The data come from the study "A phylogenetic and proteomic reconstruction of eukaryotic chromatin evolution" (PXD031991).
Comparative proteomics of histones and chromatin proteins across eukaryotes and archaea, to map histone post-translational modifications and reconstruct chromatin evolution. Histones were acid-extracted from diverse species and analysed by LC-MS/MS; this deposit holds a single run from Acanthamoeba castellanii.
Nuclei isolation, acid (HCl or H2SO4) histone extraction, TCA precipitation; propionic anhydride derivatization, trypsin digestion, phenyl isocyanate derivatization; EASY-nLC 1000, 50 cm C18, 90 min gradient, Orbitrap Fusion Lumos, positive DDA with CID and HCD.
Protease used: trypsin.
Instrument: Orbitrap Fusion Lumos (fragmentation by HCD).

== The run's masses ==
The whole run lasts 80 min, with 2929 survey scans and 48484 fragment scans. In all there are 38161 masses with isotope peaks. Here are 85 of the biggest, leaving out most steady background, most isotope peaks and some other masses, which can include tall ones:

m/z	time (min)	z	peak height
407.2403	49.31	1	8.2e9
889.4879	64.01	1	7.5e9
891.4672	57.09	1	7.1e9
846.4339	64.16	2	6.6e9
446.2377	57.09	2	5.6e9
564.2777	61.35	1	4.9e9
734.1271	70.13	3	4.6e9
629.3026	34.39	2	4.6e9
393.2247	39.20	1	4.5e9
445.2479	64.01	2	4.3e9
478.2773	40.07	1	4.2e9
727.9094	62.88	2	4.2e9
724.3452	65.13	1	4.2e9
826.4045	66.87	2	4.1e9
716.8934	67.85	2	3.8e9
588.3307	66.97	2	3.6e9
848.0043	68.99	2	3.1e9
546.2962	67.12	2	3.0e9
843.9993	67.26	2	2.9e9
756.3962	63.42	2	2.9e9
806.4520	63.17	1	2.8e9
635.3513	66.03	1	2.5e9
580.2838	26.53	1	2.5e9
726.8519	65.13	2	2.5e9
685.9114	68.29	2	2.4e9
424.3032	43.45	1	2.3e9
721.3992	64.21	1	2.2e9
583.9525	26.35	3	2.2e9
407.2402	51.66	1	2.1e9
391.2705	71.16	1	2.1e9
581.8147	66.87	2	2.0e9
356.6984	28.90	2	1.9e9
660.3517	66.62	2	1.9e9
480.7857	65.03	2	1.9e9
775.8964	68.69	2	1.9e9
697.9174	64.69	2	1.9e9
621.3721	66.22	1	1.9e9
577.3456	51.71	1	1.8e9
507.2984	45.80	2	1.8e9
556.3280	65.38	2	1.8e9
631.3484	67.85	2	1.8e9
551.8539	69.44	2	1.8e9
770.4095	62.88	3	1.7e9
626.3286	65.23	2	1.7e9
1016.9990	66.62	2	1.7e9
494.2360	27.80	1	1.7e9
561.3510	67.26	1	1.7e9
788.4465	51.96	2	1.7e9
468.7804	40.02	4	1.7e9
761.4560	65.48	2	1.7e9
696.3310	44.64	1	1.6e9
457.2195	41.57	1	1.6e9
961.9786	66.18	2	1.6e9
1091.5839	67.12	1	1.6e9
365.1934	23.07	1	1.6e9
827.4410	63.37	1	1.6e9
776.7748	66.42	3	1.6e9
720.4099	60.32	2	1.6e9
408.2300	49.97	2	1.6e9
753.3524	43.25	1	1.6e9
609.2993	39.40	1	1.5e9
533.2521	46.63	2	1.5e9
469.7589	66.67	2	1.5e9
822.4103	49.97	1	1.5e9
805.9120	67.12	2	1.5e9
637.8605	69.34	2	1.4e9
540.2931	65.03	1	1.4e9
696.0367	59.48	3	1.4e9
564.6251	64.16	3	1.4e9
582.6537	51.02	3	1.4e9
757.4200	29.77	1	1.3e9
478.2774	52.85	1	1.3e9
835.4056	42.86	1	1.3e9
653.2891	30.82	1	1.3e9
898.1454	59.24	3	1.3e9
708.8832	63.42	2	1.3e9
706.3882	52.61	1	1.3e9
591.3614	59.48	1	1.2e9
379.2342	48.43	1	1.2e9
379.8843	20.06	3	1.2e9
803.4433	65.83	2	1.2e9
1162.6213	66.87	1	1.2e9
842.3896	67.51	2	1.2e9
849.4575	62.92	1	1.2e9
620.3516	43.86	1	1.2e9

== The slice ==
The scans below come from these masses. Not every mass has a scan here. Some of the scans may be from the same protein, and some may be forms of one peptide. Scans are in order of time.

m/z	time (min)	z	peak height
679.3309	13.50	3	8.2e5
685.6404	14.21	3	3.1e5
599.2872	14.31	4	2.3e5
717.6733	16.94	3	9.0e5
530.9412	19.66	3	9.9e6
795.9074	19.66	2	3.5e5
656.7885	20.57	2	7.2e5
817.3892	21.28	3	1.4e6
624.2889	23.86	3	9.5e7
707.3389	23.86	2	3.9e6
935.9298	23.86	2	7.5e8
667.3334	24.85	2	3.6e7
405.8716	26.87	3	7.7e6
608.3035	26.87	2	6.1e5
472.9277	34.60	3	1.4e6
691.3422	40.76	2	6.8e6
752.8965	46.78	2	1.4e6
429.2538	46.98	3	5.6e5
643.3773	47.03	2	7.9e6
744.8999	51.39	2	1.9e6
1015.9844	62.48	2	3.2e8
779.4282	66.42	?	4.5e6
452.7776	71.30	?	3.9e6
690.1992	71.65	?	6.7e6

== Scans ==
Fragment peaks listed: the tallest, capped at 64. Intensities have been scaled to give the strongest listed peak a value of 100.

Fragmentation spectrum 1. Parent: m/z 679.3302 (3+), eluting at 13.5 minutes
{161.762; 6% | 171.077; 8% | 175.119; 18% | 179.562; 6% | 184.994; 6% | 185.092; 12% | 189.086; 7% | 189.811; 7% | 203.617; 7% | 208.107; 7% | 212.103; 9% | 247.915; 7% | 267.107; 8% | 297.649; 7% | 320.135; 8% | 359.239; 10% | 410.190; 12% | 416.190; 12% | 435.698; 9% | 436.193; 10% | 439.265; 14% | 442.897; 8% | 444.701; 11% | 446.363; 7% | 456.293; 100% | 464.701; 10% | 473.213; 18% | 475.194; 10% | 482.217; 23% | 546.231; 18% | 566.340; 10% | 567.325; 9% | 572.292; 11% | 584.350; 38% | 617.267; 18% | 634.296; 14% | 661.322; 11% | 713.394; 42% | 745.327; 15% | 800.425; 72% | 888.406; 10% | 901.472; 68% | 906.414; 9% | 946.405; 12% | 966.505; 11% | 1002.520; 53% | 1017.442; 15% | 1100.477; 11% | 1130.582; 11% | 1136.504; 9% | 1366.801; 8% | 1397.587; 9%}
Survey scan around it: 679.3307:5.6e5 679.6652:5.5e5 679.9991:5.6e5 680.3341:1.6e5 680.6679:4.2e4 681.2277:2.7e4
Identified fragments: {"456.293": "y(3)+", "800.425": "y(6)+", "901.472": "y(7)+", "1002.520": "y(8)+", "713.394": "y(5)+", "584.350": "y(4)+", "482.217": "b(10)++", "617.267": "b(6)-NH3+", "175.119": "y(1)+", "546.231": "b(5)-NH3+", "473.213": "b(10)-H2O++", "745.327": "b(7)-NH3+", "1017.442": "b(11)-NH3+", "439.265": "y(3)-NH3+", "634.296": "b(6)+", "410.190": "b(8)++", "946.405": "b(10)-NH3+", "1130.582": "y(10)+", "444.701": "b(9)-H2O++", "475.194": "b(4)-NH3+", "566.340": "y(4)-H2O+", "359.239": "y(2)+", "567.325": "y(4)-NH3+", "906.414": "b(9)+", "267.107": "HE internal", "171.077": "TS-H2O internal", "208.107": "b(2)-H2O+", "189.086": "TS internal"}
Likeliest peptide: QPHEAAQGSGATTSEQPK[+56.0262]R
Assignment confidence: 90%
Competing matches: none in contention
Source protein: Uncharacterized protein (NVIE_020250, A0A060HT01, Nitrososphaera viennensis)

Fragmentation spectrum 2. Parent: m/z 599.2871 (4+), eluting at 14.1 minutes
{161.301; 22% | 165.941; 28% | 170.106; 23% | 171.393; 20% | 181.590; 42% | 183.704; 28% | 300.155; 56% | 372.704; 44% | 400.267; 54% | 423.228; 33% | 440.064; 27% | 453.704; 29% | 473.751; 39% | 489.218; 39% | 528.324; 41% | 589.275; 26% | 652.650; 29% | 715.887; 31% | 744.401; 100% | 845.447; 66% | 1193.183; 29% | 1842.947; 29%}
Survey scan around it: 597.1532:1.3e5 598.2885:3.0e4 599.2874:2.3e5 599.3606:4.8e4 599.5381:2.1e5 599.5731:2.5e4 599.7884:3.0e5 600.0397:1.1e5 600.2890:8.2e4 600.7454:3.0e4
Identified fragments: {"744.401": "y(6)+", "845.447": "y(7)+", "300.155": "b(2)+", "400.267": "y(3)+", "372.704": "y(6)++", "528.324": "y(4)+", "489.218": "b(8)++", "473.751": "y(8)++", "423.228": "y(7)++", "453.704": "b(7)++"}
Likeliest peptide: [+56.0262]-KDDQPHEAAQGSGATTSEQPKR
Assignment confidence: 30%
Competing matches: K[+56.0262]DDQPHEAAQGSGATTSEQPKR - 10%
These differ only in where the modification sits.
Source protein: Uncharacterized protein (NVIE_020250, A0A060HT01, Nitrososphaera viennensis), if the peptide is right

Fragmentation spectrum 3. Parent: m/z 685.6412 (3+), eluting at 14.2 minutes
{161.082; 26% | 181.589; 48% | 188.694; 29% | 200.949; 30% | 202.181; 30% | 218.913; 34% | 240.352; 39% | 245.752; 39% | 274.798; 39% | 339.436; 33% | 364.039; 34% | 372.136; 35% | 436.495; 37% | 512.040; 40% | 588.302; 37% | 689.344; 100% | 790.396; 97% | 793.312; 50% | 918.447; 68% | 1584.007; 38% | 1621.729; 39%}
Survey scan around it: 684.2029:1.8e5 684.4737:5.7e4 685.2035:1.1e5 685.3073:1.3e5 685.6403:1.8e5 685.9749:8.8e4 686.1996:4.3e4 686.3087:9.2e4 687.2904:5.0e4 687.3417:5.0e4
Identified fragments: {"689.344": "y(6)+", "790.396": "y(7)+", "918.447": "y(9)+", "793.312": "b(7)+", "588.302": "y(5)+"}
Likeliest peptide: DDQPHEAAQGSGATTSEQPK with an M+1 precursor
Assignment confidence: 90%
Competing matches: none in contention
Source protein: Uncharacterized protein (NVIE_020250, A0A060HT01, Nitrososphaera viennensis)

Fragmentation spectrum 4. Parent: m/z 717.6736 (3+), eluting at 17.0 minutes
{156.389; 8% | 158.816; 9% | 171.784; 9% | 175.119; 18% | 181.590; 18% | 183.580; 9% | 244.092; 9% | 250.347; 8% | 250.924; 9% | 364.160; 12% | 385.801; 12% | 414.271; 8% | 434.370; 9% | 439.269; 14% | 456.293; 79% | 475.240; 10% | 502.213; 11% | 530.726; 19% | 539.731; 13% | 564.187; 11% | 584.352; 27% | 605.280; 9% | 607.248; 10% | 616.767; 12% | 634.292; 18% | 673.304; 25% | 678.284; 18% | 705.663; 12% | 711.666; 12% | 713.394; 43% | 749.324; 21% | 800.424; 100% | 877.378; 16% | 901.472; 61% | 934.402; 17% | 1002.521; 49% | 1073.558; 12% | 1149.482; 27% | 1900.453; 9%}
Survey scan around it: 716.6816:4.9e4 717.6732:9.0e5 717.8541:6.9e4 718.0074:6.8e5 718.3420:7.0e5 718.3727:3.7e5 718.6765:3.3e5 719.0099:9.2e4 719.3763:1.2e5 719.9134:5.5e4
Against scan 1, the neutral mass is about 115.03 Da heavier. The peaks in common include scan 1's y(1)+, y(3)+, y(4)+, y(5)+, y(6)+, y(7)+ and y(8)+. Shifted by that mass, divided by the ion's charge: scan 1's b(6)+ to 749.324 (b(7)+ here), b(10)++ to 539.731 (b(11)++ here).
Identified fragments: {"800.424": "y(6)+", "456.293": "y(3)+", "901.472": "y(7)+", "1002.521": "y(8)+", "713.394": "y(5)+", "584.352": "y(4)+", "1149.482": "b(12)+", "749.324": "b(7)+", "530.726": "b(11)-H2O++", "634.292": "PHEAAQ internal", "678.284": "b(6)+", "175.119": "y(1)+", "934.402": "b(9)+", "877.378": "b(8)+", "439.269": "y(3)-NH3+", "539.731": "b(11)++", "1073.558": "y(9)+", "616.767": "b(13)-H2O++", "364.160": "PHE internal", "711.666": "p-H2O+++", "502.213": "b(10)-H2O++", "607.248": "b(5)+", "244.092": "b(2)+"}
Likeliest peptide: DQPHEAAQGSGATTSEQPK[+56.0262]R
Assignment confidence: 90%
Competing matches: none in contention
Source protein: Uncharacterized protein (NVIE_020250, A0A060HT01, Nitrososphaera viennensis)

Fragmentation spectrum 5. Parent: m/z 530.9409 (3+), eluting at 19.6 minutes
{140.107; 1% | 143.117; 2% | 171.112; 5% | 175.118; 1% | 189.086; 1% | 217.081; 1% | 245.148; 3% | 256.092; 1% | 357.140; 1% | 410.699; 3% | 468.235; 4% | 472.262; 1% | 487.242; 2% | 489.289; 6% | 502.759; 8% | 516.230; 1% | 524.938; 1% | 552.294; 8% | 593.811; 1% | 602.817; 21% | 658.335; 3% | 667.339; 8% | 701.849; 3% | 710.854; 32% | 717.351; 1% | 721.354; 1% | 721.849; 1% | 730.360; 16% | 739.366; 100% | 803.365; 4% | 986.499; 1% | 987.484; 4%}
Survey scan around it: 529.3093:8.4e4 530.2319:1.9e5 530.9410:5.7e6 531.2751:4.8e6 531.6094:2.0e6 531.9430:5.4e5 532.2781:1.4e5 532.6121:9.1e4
Identified fragments: {"739.366": "y(13)++", "710.854": "y(12)++", "602.817": "y(10)++", "730.360": "y(13)-H2O++", "667.339": "y(11)++", "502.759": "y(8)++", "552.294": "y(9)++", "489.289": "y(4)+", "171.112": "b(2)+", "803.365": "y(7)-NH3+", "245.148": "y(4)++", "701.849": "y(12)-H2O++", "410.699": "y(7)++", "143.117": "a(2)+", "175.118": "y(1)+", "524.938": "p-H2O+++", "217.081": "SE internal", "516.230": "K[+56.0262]SED internal", "593.811": "y(10)-H2O++", "189.086": "SE-CO internal", "472.262": "y(4)-NH3+", "986.499": "y(8)-H2O+"}
Likeliest peptide: IGSETVK[+56.0262]SEDGRTR
Assignment confidence: 90%
Competing matches: none in contention
Source protein: DNA/RNA-binding protein Alba (albA2, A0A060HN46, Nitrososphaera viennensis)

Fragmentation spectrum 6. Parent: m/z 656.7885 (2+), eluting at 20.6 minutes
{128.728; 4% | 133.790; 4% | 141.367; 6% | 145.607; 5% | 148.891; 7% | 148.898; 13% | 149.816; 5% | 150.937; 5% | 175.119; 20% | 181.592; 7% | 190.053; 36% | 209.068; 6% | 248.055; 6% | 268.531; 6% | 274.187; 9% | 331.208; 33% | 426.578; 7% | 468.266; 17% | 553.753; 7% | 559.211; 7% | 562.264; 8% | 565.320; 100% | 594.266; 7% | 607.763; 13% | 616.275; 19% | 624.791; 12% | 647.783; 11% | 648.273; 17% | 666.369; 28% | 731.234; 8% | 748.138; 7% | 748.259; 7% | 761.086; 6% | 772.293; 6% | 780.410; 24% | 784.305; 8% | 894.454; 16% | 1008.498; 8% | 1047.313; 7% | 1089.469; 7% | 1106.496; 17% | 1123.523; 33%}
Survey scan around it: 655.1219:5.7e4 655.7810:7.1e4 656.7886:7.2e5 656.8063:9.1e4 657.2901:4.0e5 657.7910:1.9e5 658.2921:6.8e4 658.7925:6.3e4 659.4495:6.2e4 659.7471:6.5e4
Identified fragments: {"565.320": "y(5)+", "190.053": "b(1)+", "331.208": "y(3)+", "1123.523": "y(10)+", "666.369": "y(6)+", "780.410": "y(7)+", "175.119": "y(1)+", "648.273": "p-NH3++", "1106.496": "y(10)-NH3+", "468.266": "y(4)+", "894.454": "y(8)+", "624.791": "p-CH4SO++", "647.783": "p-H2O++", "274.187": "y(2)+", "731.234": "b(6)-NH3+", "1008.498": "y(9)+", "562.264": "y(10)++", "553.753": "y(10)-NH3++", "748.259": "b(6)+"}
Likeliest peptide: [+42.0106]-M[+15.9949]DNNNTPHGVR
Assignment confidence: 99%
Competing matches: none in contention
Source protein: Putative nucleic-acid-binding protein (NVIE_020320, A0A060HI82, Nitrososphaera viennensis)

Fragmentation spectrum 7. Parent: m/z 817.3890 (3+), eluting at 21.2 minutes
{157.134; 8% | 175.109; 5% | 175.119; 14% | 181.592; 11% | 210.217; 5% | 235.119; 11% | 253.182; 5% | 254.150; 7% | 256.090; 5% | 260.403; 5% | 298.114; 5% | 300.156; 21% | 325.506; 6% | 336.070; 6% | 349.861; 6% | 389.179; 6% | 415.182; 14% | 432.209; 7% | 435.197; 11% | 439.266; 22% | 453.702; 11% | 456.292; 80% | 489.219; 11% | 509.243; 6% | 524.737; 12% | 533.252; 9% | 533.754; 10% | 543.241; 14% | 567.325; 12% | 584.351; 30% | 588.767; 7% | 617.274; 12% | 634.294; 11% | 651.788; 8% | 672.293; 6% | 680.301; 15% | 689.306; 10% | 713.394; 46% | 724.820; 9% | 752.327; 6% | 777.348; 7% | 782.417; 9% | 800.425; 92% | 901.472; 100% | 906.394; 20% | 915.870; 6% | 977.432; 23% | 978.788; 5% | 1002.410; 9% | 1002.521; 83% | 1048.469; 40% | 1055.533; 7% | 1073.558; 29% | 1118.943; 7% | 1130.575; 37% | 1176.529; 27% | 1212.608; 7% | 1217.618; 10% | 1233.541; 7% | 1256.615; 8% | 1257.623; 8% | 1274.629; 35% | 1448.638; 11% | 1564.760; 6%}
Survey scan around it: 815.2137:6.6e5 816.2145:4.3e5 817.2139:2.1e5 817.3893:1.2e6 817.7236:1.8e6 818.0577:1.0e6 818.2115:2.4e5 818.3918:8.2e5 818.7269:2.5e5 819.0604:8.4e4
Against scan 4, this peptide measures about 299.15 Da heavier. The peaks in common include that scan's y(1)+, y(3)+, y(4)+, y(5)+, y(6)+, y(7)+, y(8)+ and y(9)+. Shifted by that mass: that scan's b(2)+ to 543.241 (b(4)+ here), b(5)+ to 906.394 (b(7)+ here), b(6)+ to 977.432 (b(8)+ here), b(7)+ to 1048.469 (b(9)+ here), b(8)+ to 1176.529 (b(10)+ here).
Identified fragments: {"901.472": "y(7)+", "800.425": "y(6)+", "1002.521": "y(8)+", "456.292": "y(3)+", "713.394": "y(5)+", "1048.469": "b(9)+", "1130.575": "y(10)+", "1274.629": "y(12)+", "584.351": "y(4)+", "1073.558": "y(9)+", "1176.529": "b(10)+", "977.432": "b(8)+", "439.266": "y(3)-NH3+", "300.156": "b(2)+", "906.394": "b(7)+", "680.301": "b(13)-H2O++", "175.119": "y(1)+", "415.182": "b(3)+", "543.241": "b(4)+", "524.737": "b(9)++", "567.325": "y(4)-NH3+", "617.274": "b(11)++", "489.219": "b(8)++", "235.119": "PH internal", "435.197": "PHEA internal", "453.702": "b(7)++", "634.294": "PHEAAQ internal", "1448.638": "b(14)+", "1217.618": "y(11)+", "689.306": "b(13)++", "782.417": "y(6)-H2O+", "724.820": "b(14)++", "1257.623": "y(12)-H2O+ M+1", "157.134": "a(1)+", "651.788": "b(12)-H2O++", "1256.615": "y(12)-H2O+", "588.767": "b(10)++", "1233.541": "b(11)+", "777.348": "b(6)+", "389.179": "b(6)++"}
Likeliest peptide: K[+56.0262]DDQPHEAAQGSGATTSEQPK[+56.0262]R
Assignment confidence: 70%
Competing matches: [+56.0262]-KDDQPHEAAQGSGATTSEQPK[+56.0262]R - 20%
These differ only in where the modification sits.
Source protein: Uncharacterized protein (NVIE_020250, A0A060HT01, Nitrososphaera viennensis)

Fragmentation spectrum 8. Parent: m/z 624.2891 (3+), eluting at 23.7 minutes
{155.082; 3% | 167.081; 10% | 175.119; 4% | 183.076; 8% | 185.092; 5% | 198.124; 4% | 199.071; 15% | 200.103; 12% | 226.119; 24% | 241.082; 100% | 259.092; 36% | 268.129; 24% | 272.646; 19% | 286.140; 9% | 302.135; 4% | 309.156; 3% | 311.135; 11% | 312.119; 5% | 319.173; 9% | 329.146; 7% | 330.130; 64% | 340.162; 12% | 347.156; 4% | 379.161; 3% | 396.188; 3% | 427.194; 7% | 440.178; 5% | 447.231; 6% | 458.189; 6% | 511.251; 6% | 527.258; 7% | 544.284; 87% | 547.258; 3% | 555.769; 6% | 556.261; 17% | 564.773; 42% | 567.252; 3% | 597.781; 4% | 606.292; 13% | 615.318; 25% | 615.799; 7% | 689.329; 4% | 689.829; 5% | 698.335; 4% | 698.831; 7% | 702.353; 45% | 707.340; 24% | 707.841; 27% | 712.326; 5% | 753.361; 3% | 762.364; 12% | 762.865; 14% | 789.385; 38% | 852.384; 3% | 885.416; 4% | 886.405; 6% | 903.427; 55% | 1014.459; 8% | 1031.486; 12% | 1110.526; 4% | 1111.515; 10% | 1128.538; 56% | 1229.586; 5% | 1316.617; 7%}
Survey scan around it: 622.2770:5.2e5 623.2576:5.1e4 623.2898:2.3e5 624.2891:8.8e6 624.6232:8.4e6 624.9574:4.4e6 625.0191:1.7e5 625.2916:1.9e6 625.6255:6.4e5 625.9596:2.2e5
Identified fragments: {"241.082": "b(2)-H2O+", "544.284": "y(5)+", "330.130": "b(3)+", "1128.538": "y(11)+", "903.427": "y(9)+", "702.353": "y(7)+", "564.773": "y(11)++", "789.385": "y(8)+", "259.092": "b(2)+", "707.841": "y(14)++ M+1", "615.318": "y(6)+", "226.119": "QP internal", "707.340": "y(14)++", "268.129": "PST-H2O internal", "272.646": "y(5)++", "556.261": "y(11)-NH3++", "762.865": "y(15)-H2O++ M+1", "606.292": "y(12)-H2O++", "200.103": "AQ internal", "340.162": "PQN internal", "1031.486": "y(10)+", "762.364": "y(15)-H2O++", "311.135": "EAQ-H2O internal", "167.081": "PS-H2O internal", "1111.515": "y(11)-NH3+", "319.173": "y(3)+", "286.140": "PST internal", "1014.459": "y(10)-NH3+", "329.146": "EAQ internal", "1316.617": "y(13)+", "427.194": "PQNS internal", "698.831": "y(14)-NH3++", "527.258": "y(5)-NH3+", "511.251": "PSTPQ internal", "886.405": "y(9)-NH3+", "555.769": "y(11)-H2O++", "447.231": "y(4)+", "458.189": "b(4)+", "440.178": "b(4)-H2O+", "312.119": "b(3)-H2O+", "185.092": "PS internal", "1229.586": "y(12)+", "198.124": "QP-CO internal", "302.135": "a(3)+", "698.335": "y(14)-H2O++", "175.119": "y(1)+", "1110.526": "y(11)-H2O+", "885.416": "y(9)-H2O+"}
Likeliest peptide: [+42.0106]-SEAQPSTPQNSSAPQGSR
Assignment confidence: 99%
Competing matches: none in contention
Source protein: DNA/RNA-binding protein Alba (albA2, A0A060HN46, Nitrososphaera viennensis)

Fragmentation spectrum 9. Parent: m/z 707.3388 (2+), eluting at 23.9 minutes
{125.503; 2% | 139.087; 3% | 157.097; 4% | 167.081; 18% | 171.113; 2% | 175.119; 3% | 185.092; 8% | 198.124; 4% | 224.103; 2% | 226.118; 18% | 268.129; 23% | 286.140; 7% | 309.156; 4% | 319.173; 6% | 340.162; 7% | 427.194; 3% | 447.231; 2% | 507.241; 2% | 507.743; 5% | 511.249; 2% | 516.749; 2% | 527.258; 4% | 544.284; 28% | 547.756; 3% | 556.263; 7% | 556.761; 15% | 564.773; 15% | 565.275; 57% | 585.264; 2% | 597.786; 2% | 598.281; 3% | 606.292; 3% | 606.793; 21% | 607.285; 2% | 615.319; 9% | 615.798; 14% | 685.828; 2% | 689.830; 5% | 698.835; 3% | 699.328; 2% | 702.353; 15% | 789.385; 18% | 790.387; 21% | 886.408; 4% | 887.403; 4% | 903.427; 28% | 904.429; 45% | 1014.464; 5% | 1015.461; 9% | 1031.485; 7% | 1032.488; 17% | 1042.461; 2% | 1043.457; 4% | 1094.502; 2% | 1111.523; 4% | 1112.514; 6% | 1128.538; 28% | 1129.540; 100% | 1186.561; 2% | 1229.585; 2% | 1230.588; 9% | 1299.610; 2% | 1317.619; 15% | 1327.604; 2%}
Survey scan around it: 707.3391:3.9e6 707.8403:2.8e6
Compared with scan 8, the neutral mass is about 457.18 Da lighter. The two peak together, so the shorter may have broken off the longer in the ion source. The peaks in common include that scan's y(6)+, y(7)+, y(8)+, y(9)+, y(10)+, y(11)+, y(11)++ and y(12)+.
Identified fragments: {"544.284": "y(5)+", "903.427": "y(9)+", "1128.538": "y(11)+", "268.129": "b(3)-H2O+", "789.385": "y(8)+", "226.118": "PQ internal", "167.081": "b(2)-H2O+", "564.773": "y(11)++", "702.353": "y(7)+", "615.319": "y(6)+", "185.092": "b(2)+", "1031.485": "y(10)+", "556.263": "y(11)-NH3++", "286.140": "b(3)+", "340.162": "PQN internal", "319.173": "y(3)+", "1014.464": "y(10)-NH3+", "527.258": "y(5)-NH3+", "198.124": "PQ-CO internal", "887.403": "y(9)-NH3+ M+1", "157.097": "a(2)+", "886.408": "y(9)-NH3+", "175.119": "y(1)+", "606.292": "y(12)-H2O++", "427.194": "PQNS internal", "607.285": "b(6)-H2O+", "507.241": "y(10)-H2O++", "511.249": "b(5)+", "1229.585": "y(12)+", "447.231": "y(4)+", "585.264": "PQNSSA internal"}
Likeliest peptide: PSTPQNSSAPQGSR
Assignment confidence: 99%
Competing matches: none in contention
Source protein: DNA/RNA-binding protein Alba (albA2, A0A060HN46, Nitrososphaera viennensis)

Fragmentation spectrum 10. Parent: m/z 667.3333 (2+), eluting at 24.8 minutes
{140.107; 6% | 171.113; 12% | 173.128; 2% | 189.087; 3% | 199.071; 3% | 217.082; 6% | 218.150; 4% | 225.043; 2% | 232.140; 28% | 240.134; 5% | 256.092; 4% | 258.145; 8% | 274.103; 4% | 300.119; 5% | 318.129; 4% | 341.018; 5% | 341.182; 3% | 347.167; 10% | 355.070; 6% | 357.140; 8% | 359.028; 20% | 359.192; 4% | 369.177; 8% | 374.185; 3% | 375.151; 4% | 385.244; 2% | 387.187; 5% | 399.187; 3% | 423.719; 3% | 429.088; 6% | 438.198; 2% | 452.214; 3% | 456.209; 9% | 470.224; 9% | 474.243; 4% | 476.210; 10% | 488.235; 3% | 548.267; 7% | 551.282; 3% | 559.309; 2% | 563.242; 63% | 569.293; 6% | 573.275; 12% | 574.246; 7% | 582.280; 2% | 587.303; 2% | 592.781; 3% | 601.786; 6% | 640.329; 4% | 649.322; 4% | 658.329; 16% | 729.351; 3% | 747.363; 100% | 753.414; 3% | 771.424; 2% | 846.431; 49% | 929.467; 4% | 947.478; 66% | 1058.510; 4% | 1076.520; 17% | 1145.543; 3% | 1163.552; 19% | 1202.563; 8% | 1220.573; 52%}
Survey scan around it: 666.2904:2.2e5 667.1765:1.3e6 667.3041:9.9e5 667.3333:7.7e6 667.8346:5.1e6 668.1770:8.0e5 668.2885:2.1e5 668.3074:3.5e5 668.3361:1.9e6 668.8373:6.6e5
Relative to scan 5, the neutral mass is about 257.15 Da lighter. Shared peaks include scan 5's b(2)+. Moved by the same mass, divided by the ion's charge: that scan's y(4)+ to 232.140 (y(2)+ here), y(8)++ to 374.185 (y(6)++ here), y(9)++ to 423.719 (y(7)++ here), y(10)++ to 474.243 (y(8)++ here), y(12)++ to 582.280 (y(10)++ here).
Identified fragments: {"747.363": "y(6)+", "947.478": "y(8)+", "563.242": "y(5)+", "1220.573": "y(11)+", "846.431": "y(7)+", "232.140": "y(2)+", "1163.552": "y(10)+", "1076.520": "y(9)+", "658.329": "p-H2O++", "573.275": "y(10)-H2O++", "171.113": "b(2)+", "476.210": "y(4)+", "347.167": "y(3)+", "470.224": "b(5)-H2O+", "258.145": "b(3)+", "369.177": "b(4)-H2O+", "1202.563": "y(11)-H2O+", "569.293": "b(6)-H2O+", "601.786": "y(11)-H2O++", "217.082": "SE internal", "387.187": "b(4)+", "240.134": "b(3)-H2O+", "300.119": "SET-H2O internal", "318.129": "SET internal", "375.151": "GSET internal", "256.092": "GSE-H2O internal", "359.192": "a(4)+", "1058.510": "y(9)-H2O+", "929.467": "y(8)-H2O+", "474.243": "y(8)++", "274.103": "GSE internal", "423.719": "y(7)++", "1145.543": "y(10)-H2O+", "753.414": "b(7)-H2O+", "729.351": "y(6)-H2O+", "488.235": "b(5)+", "199.071": "SE-H2O internal", "374.185": "y(6)++", "189.087": "SE-CO internal", "582.280": "y(10)++", "587.303": "b(6)+", "385.244": "TVK[+56.0262] internal", "559.309": "a(6)+", "771.424": "b(7)+"}
Likeliest peptide: IGSETVK[+56.0262]SEDGR
Assignment confidence: 90%
Competing matches: none in contention
Source protein: DNA/RNA-binding protein Alba (albA2, A0A060HN46, Nitrososphaera viennensis)

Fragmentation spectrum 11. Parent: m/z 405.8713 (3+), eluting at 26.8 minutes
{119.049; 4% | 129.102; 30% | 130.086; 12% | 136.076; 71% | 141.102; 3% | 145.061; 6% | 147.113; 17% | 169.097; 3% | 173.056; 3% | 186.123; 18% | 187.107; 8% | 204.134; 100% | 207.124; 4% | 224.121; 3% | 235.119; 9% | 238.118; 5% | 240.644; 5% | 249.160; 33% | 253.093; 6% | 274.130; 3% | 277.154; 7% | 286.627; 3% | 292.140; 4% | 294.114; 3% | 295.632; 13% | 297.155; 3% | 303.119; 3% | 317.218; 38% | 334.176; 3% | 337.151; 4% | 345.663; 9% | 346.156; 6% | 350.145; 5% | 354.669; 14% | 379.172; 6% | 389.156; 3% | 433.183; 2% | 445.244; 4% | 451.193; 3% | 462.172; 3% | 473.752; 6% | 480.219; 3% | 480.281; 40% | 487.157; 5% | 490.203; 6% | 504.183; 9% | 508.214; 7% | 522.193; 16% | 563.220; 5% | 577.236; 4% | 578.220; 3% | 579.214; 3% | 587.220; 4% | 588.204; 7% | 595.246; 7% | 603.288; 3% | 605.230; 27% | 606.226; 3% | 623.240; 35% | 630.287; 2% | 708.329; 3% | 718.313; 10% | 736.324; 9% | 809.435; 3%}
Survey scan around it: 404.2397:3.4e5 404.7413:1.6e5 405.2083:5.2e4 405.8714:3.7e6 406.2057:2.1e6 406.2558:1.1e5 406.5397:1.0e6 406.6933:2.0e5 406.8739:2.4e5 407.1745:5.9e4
Identified fragments: {"204.134": "y(2)+", "136.076": "imm Y", "480.281": "y(4)+", "317.218": "y(3)+", "623.240": "b(6)+", "249.160": "IY-CO internal", "129.102": "y(1)-H2O+", "605.230": "b(6)-H2O+", "186.123": "y(2)-H2O+", "147.113": "y(1)+", "522.193": "b(5)+", "130.086": "y(1)-NH3+", "718.313": "b(7)-H2O+", "504.183": "b(5)-H2O+", "235.119": "PH internal", "736.324": "b(7)+", "187.107": "y(2)-NH3+", "277.154": "IY internal", "595.246": "a(6)+", "473.752": "y(8)++", "253.093": "HD internal", "145.061": "a(2)+", "350.145": "PHD internal", "240.644": "y(4)++", "207.124": "PH-CO internal", "292.140": "GPH internal", "173.056": "b(2)+", "708.329": "a(7)+", "389.156": "b(4)-H2O+", "809.435": "y(7)+", "451.193": "PHDT internal", "303.119": "b(6)-H2O++", "334.176": "YIG internal"}
Likeliest peptide: DGPHDTIYIGK
Assignment confidence: 99%
Competing matches: none in contention
Source protein: DNA/RNA-binding protein Alba (albA2, A0A060HN46, Nitrososphaera viennensis)

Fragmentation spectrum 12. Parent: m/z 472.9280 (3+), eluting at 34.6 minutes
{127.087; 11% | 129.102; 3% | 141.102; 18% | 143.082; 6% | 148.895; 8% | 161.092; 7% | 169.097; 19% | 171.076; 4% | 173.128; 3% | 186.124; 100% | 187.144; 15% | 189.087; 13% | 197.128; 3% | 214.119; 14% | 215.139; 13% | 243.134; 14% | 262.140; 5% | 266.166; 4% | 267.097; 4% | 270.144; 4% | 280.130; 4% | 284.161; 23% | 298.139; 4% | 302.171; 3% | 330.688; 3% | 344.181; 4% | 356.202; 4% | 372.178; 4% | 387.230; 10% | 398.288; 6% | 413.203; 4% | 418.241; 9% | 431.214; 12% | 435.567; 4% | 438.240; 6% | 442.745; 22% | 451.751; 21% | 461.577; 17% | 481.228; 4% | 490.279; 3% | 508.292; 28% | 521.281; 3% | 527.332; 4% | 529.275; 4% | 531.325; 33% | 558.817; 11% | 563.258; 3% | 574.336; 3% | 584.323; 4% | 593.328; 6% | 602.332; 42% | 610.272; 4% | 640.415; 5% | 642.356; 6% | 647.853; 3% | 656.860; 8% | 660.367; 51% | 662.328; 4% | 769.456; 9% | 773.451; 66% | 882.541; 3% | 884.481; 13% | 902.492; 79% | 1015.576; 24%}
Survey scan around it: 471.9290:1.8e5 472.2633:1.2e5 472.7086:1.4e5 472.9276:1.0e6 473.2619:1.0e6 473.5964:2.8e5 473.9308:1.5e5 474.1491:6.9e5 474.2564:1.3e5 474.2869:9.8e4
Identified fragments: {"186.124": "a(2)+", "902.492": "y(7)+", "773.451": "y(6)+", "660.367": "y(5)+", "602.332": "y(10)++", "531.325": "y(4)+", "508.292": "y(8)++", "1015.576": "y(8)+", "284.161": "STI-H2O internal", "442.745": "y(7)-H2O++", "451.751": "y(7)++", "187.144": "TI-CO internal", "243.134": "IE internal", "214.119": "b(2)+", "215.139": "TI internal", "884.481": "y(7)-H2O+", "189.087": "ST internal", "431.214": "STIE internal", "558.817": "y(9)++", "387.230": "y(6)++", "418.241": "y(3)+", "161.092": "ST-CO internal", "642.356": "y(5)-H2O+", "398.288": "IRK internal", "593.328": "y(10)-H2O++", "262.140": "y(2)+", "266.166": "y(4)++", "527.332": "EIRK internal", "372.178": "EIE internal", "344.181": "TIE internal", "171.076": "ST-H2O internal", "330.688": "y(5)++", "302.171": "STI internal", "197.128": "TI-H2O internal"}
Likeliest peptide: NVSTIEIEIRKD
Assignment confidence: 99%
Competing matches: none in contention
Source protein: DNA/RNA-binding protein Alba (albA2, A0A060HN46, Nitrososphaera viennensis)

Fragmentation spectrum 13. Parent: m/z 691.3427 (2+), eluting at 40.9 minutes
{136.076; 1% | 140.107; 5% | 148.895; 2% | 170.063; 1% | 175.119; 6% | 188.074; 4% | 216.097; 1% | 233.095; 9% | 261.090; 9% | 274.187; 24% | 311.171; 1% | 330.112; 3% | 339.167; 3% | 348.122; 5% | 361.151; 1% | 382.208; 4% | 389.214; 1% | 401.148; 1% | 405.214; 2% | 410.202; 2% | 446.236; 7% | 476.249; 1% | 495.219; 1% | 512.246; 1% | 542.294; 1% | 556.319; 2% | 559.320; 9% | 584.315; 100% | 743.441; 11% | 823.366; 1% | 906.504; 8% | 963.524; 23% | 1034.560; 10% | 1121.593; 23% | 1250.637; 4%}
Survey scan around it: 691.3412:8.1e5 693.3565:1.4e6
Identified fragments: {"274.187": "y(2)+", "1121.593": "y(10)+", "963.524": "y(8)+", "743.441": "y(6)+", "1034.560": "y(9)+", "261.090": "b(2)+", "559.320": "y(5)+", "233.095": "a(2)+", "906.504": "y(7)+", "446.236": "y(4)+", "175.119": "y(1)+", "348.122": "b(3)+", "1250.637": "y(11)+", "330.112": "b(3)-H2O+", "405.214": "GYK[+56.0262] internal", "136.076": "imm Y", "401.148": "b(4)-H2O+", "476.249": "AGYK[+56.0262] internal", "823.366": "b(7)+", "216.097": "SAG internal", "389.214": "y(3)+", "542.294": "y(5)-NH3+"}
Likeliest peptide: MESAGYK[+56.0262]IGDVR
Assignment confidence: 90%
Competing matches: none in contention
Source protein: DNA/RNA-binding protein Alba (albA2, A0A060HN46, Nitrososphaera viennensis)

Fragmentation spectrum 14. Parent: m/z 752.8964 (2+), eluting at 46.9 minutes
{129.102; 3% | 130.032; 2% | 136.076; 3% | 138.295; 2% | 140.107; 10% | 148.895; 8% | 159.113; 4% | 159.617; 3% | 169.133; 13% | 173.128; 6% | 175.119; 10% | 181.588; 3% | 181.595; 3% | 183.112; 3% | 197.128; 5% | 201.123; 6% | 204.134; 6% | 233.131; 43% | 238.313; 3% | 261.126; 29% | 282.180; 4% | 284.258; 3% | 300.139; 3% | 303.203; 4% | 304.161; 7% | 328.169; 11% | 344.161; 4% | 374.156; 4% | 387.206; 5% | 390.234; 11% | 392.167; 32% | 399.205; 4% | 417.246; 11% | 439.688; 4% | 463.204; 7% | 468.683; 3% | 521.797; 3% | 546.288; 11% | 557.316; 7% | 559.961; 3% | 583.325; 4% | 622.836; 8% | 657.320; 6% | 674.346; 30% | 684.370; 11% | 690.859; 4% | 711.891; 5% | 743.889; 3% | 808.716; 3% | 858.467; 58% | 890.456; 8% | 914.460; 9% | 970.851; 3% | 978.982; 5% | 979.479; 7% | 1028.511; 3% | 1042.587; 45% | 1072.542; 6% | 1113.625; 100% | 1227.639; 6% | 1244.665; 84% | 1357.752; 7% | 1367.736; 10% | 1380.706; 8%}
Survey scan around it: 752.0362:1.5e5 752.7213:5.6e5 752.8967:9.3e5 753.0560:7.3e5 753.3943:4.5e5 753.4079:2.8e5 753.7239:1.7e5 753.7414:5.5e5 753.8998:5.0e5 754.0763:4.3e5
Identified fragments: {"1113.625": "y(8)+", "1244.665": "y(9)+", "858.467": "y(6)+", "1042.587": "y(7)+", "233.131": "a(2)+", "392.167": "b(3)+", "674.346": "y(5)+", "261.126": "b(2)+", "546.288": "y(4)+", "328.169": "b(3)-CH4SO+", "417.246": "y(3)+", "175.119": "y(1)+", "622.836": "y(9)++", "304.161": "y(2)+", "557.316": "y(8)++", "463.204": "b(4)+", "1357.752": "y(10)+", "657.320": "y(5)-NH3+", "1227.639": "y(9)-NH3+", "387.206": "MAK[+56.0262] internal", "197.128": "b(2)-CH4SO+", "399.205": "b(4)-CH4SO+", "583.325": "b(5)-CH4SO+", "374.156": "b(3)-H2O+", "743.889": "p-H2O++", "521.797": "y(7)++"}
Likeliest peptide: M[+15.9949]LMAK[+56.0262]K[+56.0262]QELER
Assignment confidence: 90%
Competing matches: none in contention
Source protein: Uncharacterized protein (NVIE_020970, A0A060HLJ3, Nitrososphaera viennensis)

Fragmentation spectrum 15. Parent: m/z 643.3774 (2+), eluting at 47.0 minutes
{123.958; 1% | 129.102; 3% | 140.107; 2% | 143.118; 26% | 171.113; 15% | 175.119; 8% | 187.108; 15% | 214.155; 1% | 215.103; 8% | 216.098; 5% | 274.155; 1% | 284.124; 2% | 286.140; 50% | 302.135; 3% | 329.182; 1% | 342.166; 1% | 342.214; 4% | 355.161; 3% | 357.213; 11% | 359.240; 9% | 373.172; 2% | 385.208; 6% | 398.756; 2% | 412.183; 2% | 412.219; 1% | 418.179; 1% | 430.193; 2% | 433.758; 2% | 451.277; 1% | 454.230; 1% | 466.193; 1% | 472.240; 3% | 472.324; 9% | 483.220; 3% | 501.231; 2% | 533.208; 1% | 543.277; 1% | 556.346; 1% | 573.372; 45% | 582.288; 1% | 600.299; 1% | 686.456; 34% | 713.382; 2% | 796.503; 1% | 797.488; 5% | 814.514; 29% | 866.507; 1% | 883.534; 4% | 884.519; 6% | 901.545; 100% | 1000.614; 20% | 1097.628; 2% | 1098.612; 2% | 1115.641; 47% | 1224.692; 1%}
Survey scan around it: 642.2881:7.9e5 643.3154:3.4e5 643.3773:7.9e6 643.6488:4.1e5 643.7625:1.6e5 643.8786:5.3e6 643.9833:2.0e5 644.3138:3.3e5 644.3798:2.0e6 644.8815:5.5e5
Identified fragments: {"901.545": "y(7)+", "286.140": "b(3)+", "1115.641": "y(9)+", "573.372": "y(4)+", "686.456": "y(5)+", "814.514": "y(6)+", "143.118": "a(2)+", "1000.614": "y(8)+", "171.113": "b(2)+", "187.108": "VS internal", "357.213": "a(4)+", "359.240": "y(2)+", "472.324": "y(3)+", "175.119": "y(1)+", "215.103": "VD internal", "884.519": "y(7)-NH3+", "385.208": "b(4)+", "216.098": "SQ internal", "797.488": "y(6)-NH3+", "342.214": "y(2)-NH3+", "883.534": "y(7)-H2O+", "472.240": "b(5)+", "302.135": "DVS internal", "1098.612": "y(9)-NH3+", "1097.628": "y(9)-H2O+", "713.382": "b(7)+", "430.193": "DVSQ internal", "398.756": "y(6)-H2O++", "284.124": "DVS-H2O internal", "600.299": "b(6)+", "796.503": "y(6)-H2O+", "451.277": "y(7)++", "582.288": "b(6)-H2O+", "556.346": "y(4)-NH3+", "454.230": "b(5)-H2O+", "329.182": "SQI internal"}
Likeliest peptide: AVDVSQITIK[+56.0262]R
Assignment confidence: 90%
Competing matches: none in contention
Source protein: DNA/RNA-binding protein Alba (albA2, A0A060HN46, Nitrososphaera viennensis)

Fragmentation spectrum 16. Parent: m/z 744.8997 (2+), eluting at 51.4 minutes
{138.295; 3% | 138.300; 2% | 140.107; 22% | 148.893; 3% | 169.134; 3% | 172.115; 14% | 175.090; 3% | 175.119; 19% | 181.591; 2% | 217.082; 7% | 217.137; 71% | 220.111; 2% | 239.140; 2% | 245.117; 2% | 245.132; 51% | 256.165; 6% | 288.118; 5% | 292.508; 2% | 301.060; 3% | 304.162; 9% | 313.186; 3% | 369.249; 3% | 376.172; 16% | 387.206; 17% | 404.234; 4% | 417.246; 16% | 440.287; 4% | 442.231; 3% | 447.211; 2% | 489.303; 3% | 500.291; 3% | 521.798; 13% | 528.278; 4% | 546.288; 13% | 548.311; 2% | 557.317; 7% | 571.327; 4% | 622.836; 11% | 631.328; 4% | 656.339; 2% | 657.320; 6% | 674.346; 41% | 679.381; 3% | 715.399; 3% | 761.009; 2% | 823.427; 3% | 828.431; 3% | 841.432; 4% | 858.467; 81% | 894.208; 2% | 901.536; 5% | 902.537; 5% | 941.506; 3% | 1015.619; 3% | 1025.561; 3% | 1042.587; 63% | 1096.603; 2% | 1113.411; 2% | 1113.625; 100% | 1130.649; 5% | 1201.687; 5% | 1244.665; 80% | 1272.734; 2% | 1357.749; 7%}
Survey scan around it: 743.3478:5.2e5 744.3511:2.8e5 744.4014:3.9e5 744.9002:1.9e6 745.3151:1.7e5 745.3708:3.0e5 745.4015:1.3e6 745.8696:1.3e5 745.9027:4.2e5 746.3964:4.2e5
Against scan 14, the neutral mass is about 15.99 Da lighter. Recurring here: that scan's y(6)+, y(7)+, y(7)++, y(8)+, y(8)++, y(9)+, y(9)++ and y(10)+. Moved by the same mass: scan 14's b(2)+ to 245.132, b(3)+ to 376.172, b(4)+ to 447.211.
Identified fragments: {"1113.625": "y(8)+", "858.467": "y(6)+", "1244.665": "y(9)+", "217.137": "a(2)+", "1042.587": "y(7)+", "245.132": "b(2)+", "674.346": "y(5)+", "175.119": "y(1)+", "387.206": "MAK[+56.0262] internal", "376.172": "b(3)+", "417.246": "y(3)+", "521.798": "y(7)++", "546.288": "y(4)+", "622.836": "y(9)++", "304.162": "y(2)+", "557.317": "y(8)++", "1357.749": "y(10)+", "256.165": "AK[+56.0262] internal", "657.320": "y(5)-NH3+", "528.278": "y(4)-H2O+", "631.328": "b(5)+", "440.287": "AK[+56.0262]K[+56.0262] internal", "571.327": "MAK[+56.0262]K[+56.0262] internal", "500.291": "LMAK[+56.0262] internal", "369.249": "K[+56.0262]K[+56.0262] internal", "442.231": "K[+56.0262]QE internal", "679.381": "y(10)++", "313.186": "K[+56.0262]Q internal", "1025.561": "y(7)-NH3+", "656.339": "y(5)-H2O+", "1096.603": "y(8)-NH3+", "548.311": "y(8)-H2O++", "447.211": "b(4)+"}
Likeliest peptide: MLMAK[+56.0262]K[+56.0262]QELER
Assignment confidence: 90%
Competing matches: none in contention
Source protein: Uncharacterized protein (NVIE_020970, A0A060HLJ3, Nitrososphaera viennensis)

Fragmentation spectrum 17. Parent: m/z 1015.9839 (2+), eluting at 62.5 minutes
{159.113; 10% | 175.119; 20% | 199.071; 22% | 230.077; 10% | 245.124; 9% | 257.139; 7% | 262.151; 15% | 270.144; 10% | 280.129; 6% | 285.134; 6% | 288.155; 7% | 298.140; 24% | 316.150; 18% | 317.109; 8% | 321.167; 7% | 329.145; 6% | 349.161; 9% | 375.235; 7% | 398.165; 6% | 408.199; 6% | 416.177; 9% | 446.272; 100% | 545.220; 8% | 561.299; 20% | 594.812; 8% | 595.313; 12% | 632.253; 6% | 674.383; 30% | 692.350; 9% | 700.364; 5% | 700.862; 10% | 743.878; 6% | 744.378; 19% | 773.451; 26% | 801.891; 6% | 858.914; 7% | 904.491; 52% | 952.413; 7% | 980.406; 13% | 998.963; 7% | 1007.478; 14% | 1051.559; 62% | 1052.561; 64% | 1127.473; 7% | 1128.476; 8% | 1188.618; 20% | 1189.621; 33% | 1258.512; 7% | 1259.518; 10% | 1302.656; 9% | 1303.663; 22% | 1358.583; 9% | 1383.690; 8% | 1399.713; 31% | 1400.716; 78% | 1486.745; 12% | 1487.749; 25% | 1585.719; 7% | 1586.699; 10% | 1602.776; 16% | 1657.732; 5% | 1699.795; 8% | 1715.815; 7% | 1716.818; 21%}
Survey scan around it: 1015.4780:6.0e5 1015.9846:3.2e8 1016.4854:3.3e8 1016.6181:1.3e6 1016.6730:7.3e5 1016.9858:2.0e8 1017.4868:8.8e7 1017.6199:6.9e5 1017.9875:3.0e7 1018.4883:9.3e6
Identified fragments: {"446.272": "y(4)+", "1052.561": "y(9)+ M+1", "1051.559": "y(9)+", "904.491": "y(8)+", "1399.713": "y(12)+", "674.383": "y(6)+", "773.451": "y(7)+", "298.140": "b(3)-H2O+", "199.071": "b(2)-H2O+", "1188.618": "y(10)+", "561.299": "y(5)+", "175.119": "y(1)+", "316.150": "b(3)+", "262.151": "y(2)+", "1007.478": "p-NH3++", "980.406": "b(9)+", "1486.745": "y(13)+", "1259.518": "b(11)+ M+1", "230.077": "ND internal", "349.161": "PNH internal", "245.124": "y(2)-NH3+", "416.177": "HFM internal", "1302.656": "y(11)+", "1128.476": "b(10)+ M+1", "545.220": "b(5)+", "594.812": "y(10)++", "317.109": "NDS internal", "1715.815": "y(15)+", "952.413": "a(9)+", "1127.473": "b(10)+", "1258.512": "b(11)+", "288.155": "a(3)+", "257.139": "HF-CO internal", "375.235": "y(3)+", "285.134": "HF internal", "632.253": "b(6)+", "329.145": "VND internal", "743.878": "y(13)++", "700.364": "y(12)++"}
Likeliest peptide: [+42.0106]-SSVNDSPNHFMVLDAISR
Assignment confidence: 99%
Competing matches: none in contention
Source protein: Uncharacterized protein (NVIE_020970, A0A060HLJ3, Nitrososphaera viennensis)

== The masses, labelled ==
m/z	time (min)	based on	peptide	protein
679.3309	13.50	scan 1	QPHEAAQGSGATTSEQPK[+56.0262]R	Uncharacterized protein (A0A060HT01)
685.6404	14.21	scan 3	DDQPHEAAQGSGATTSEQPK with an M+1 precursor	Uncharacterized protein (A0A060HT01)
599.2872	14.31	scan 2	[+56.0262]-KDDQPHEAAQGSGATTSEQPKR (only a guess)	Uncharacterized protein (A0A060HT01), if the peptide is right
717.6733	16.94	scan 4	DQPHEAAQGSGATTSEQPK[+56.0262]R	Uncharacterized protein (A0A060HT01)
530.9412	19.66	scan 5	IGSETVK[+56.0262]SEDGRTR	albA2
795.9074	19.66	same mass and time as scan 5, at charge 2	IGSETVK[+56.0262]SEDGRTR	albA2
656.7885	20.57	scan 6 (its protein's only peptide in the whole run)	[+42.0106]-M[+15.9949]DNNNTPHGVR	Putative nucleic-acid-binding protein (A0A060HI82) (rests on one peptide)
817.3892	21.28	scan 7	K[+56.0262]DDQPHEAAQGSGATTSEQPK[+56.0262]R (site uncertain)	Uncharacterized protein (A0A060HT01)
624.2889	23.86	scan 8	[+42.0106]-SEAQPSTPQNSSAPQGSR	albA2
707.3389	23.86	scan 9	PSTPQNSSAPQGSR	albA2
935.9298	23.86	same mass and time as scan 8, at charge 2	[+42.0106]-SEAQPSTPQNSSAPQGSR	albA2
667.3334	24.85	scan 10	IGSETVK[+56.0262]SEDGR	albA2
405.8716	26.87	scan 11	DGPHDTIYIGK	albA2
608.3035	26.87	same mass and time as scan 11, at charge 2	DGPHDTIYIGK	albA2
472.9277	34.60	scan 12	NVSTIEIEIRKD	albA2
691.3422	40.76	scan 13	MESAGYK[+56.0262]IGDVR	albA2
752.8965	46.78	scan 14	M[+15.9949]LMAK[+56.0262]K[+56.0262]QELER	Uncharacterized protein (A0A060HLJ3)
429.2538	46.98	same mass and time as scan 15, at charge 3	AVDVSQITIK[+56.0262]R	albA2
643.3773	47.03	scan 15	AVDVSQITIK[+56.0262]R	albA2
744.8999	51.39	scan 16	MLMAK[+56.0262]K[+56.0262]QELER	Uncharacterized protein (A0A060HLJ3)
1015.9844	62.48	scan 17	[+42.0106]-SSVNDSPNHFMVLDAISR	Uncharacterized protein (A0A060HLJ3)
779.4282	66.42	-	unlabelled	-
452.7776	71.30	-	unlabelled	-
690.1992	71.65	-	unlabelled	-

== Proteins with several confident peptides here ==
- Scans 1, 3, 4 and 7: 4 peptides of Uncharacterized protein (NVIE_020250, A0A060HT01, Nitrososphaera viennensis). These scans cover residues 11-32 of its 45 residues. Scan 2 may belong here too.
- Scans 5, 8, 9, 10, 11, 12, 13 and 15: 8 peptides of DNA/RNA-binding protein Alba (albA2, A0A060HN46, Nitrososphaera viennensis). These scans cover residues 2-30 and 62-110 of its 110 residues.
- Scans 14, 16 and 17: 2 peptides of Uncharacterized protein (NVIE_020970, A0A060HLJ3, Nitrososphaera viennensis). These scans cover residues 2-19 and 76-86 of its 190 residues.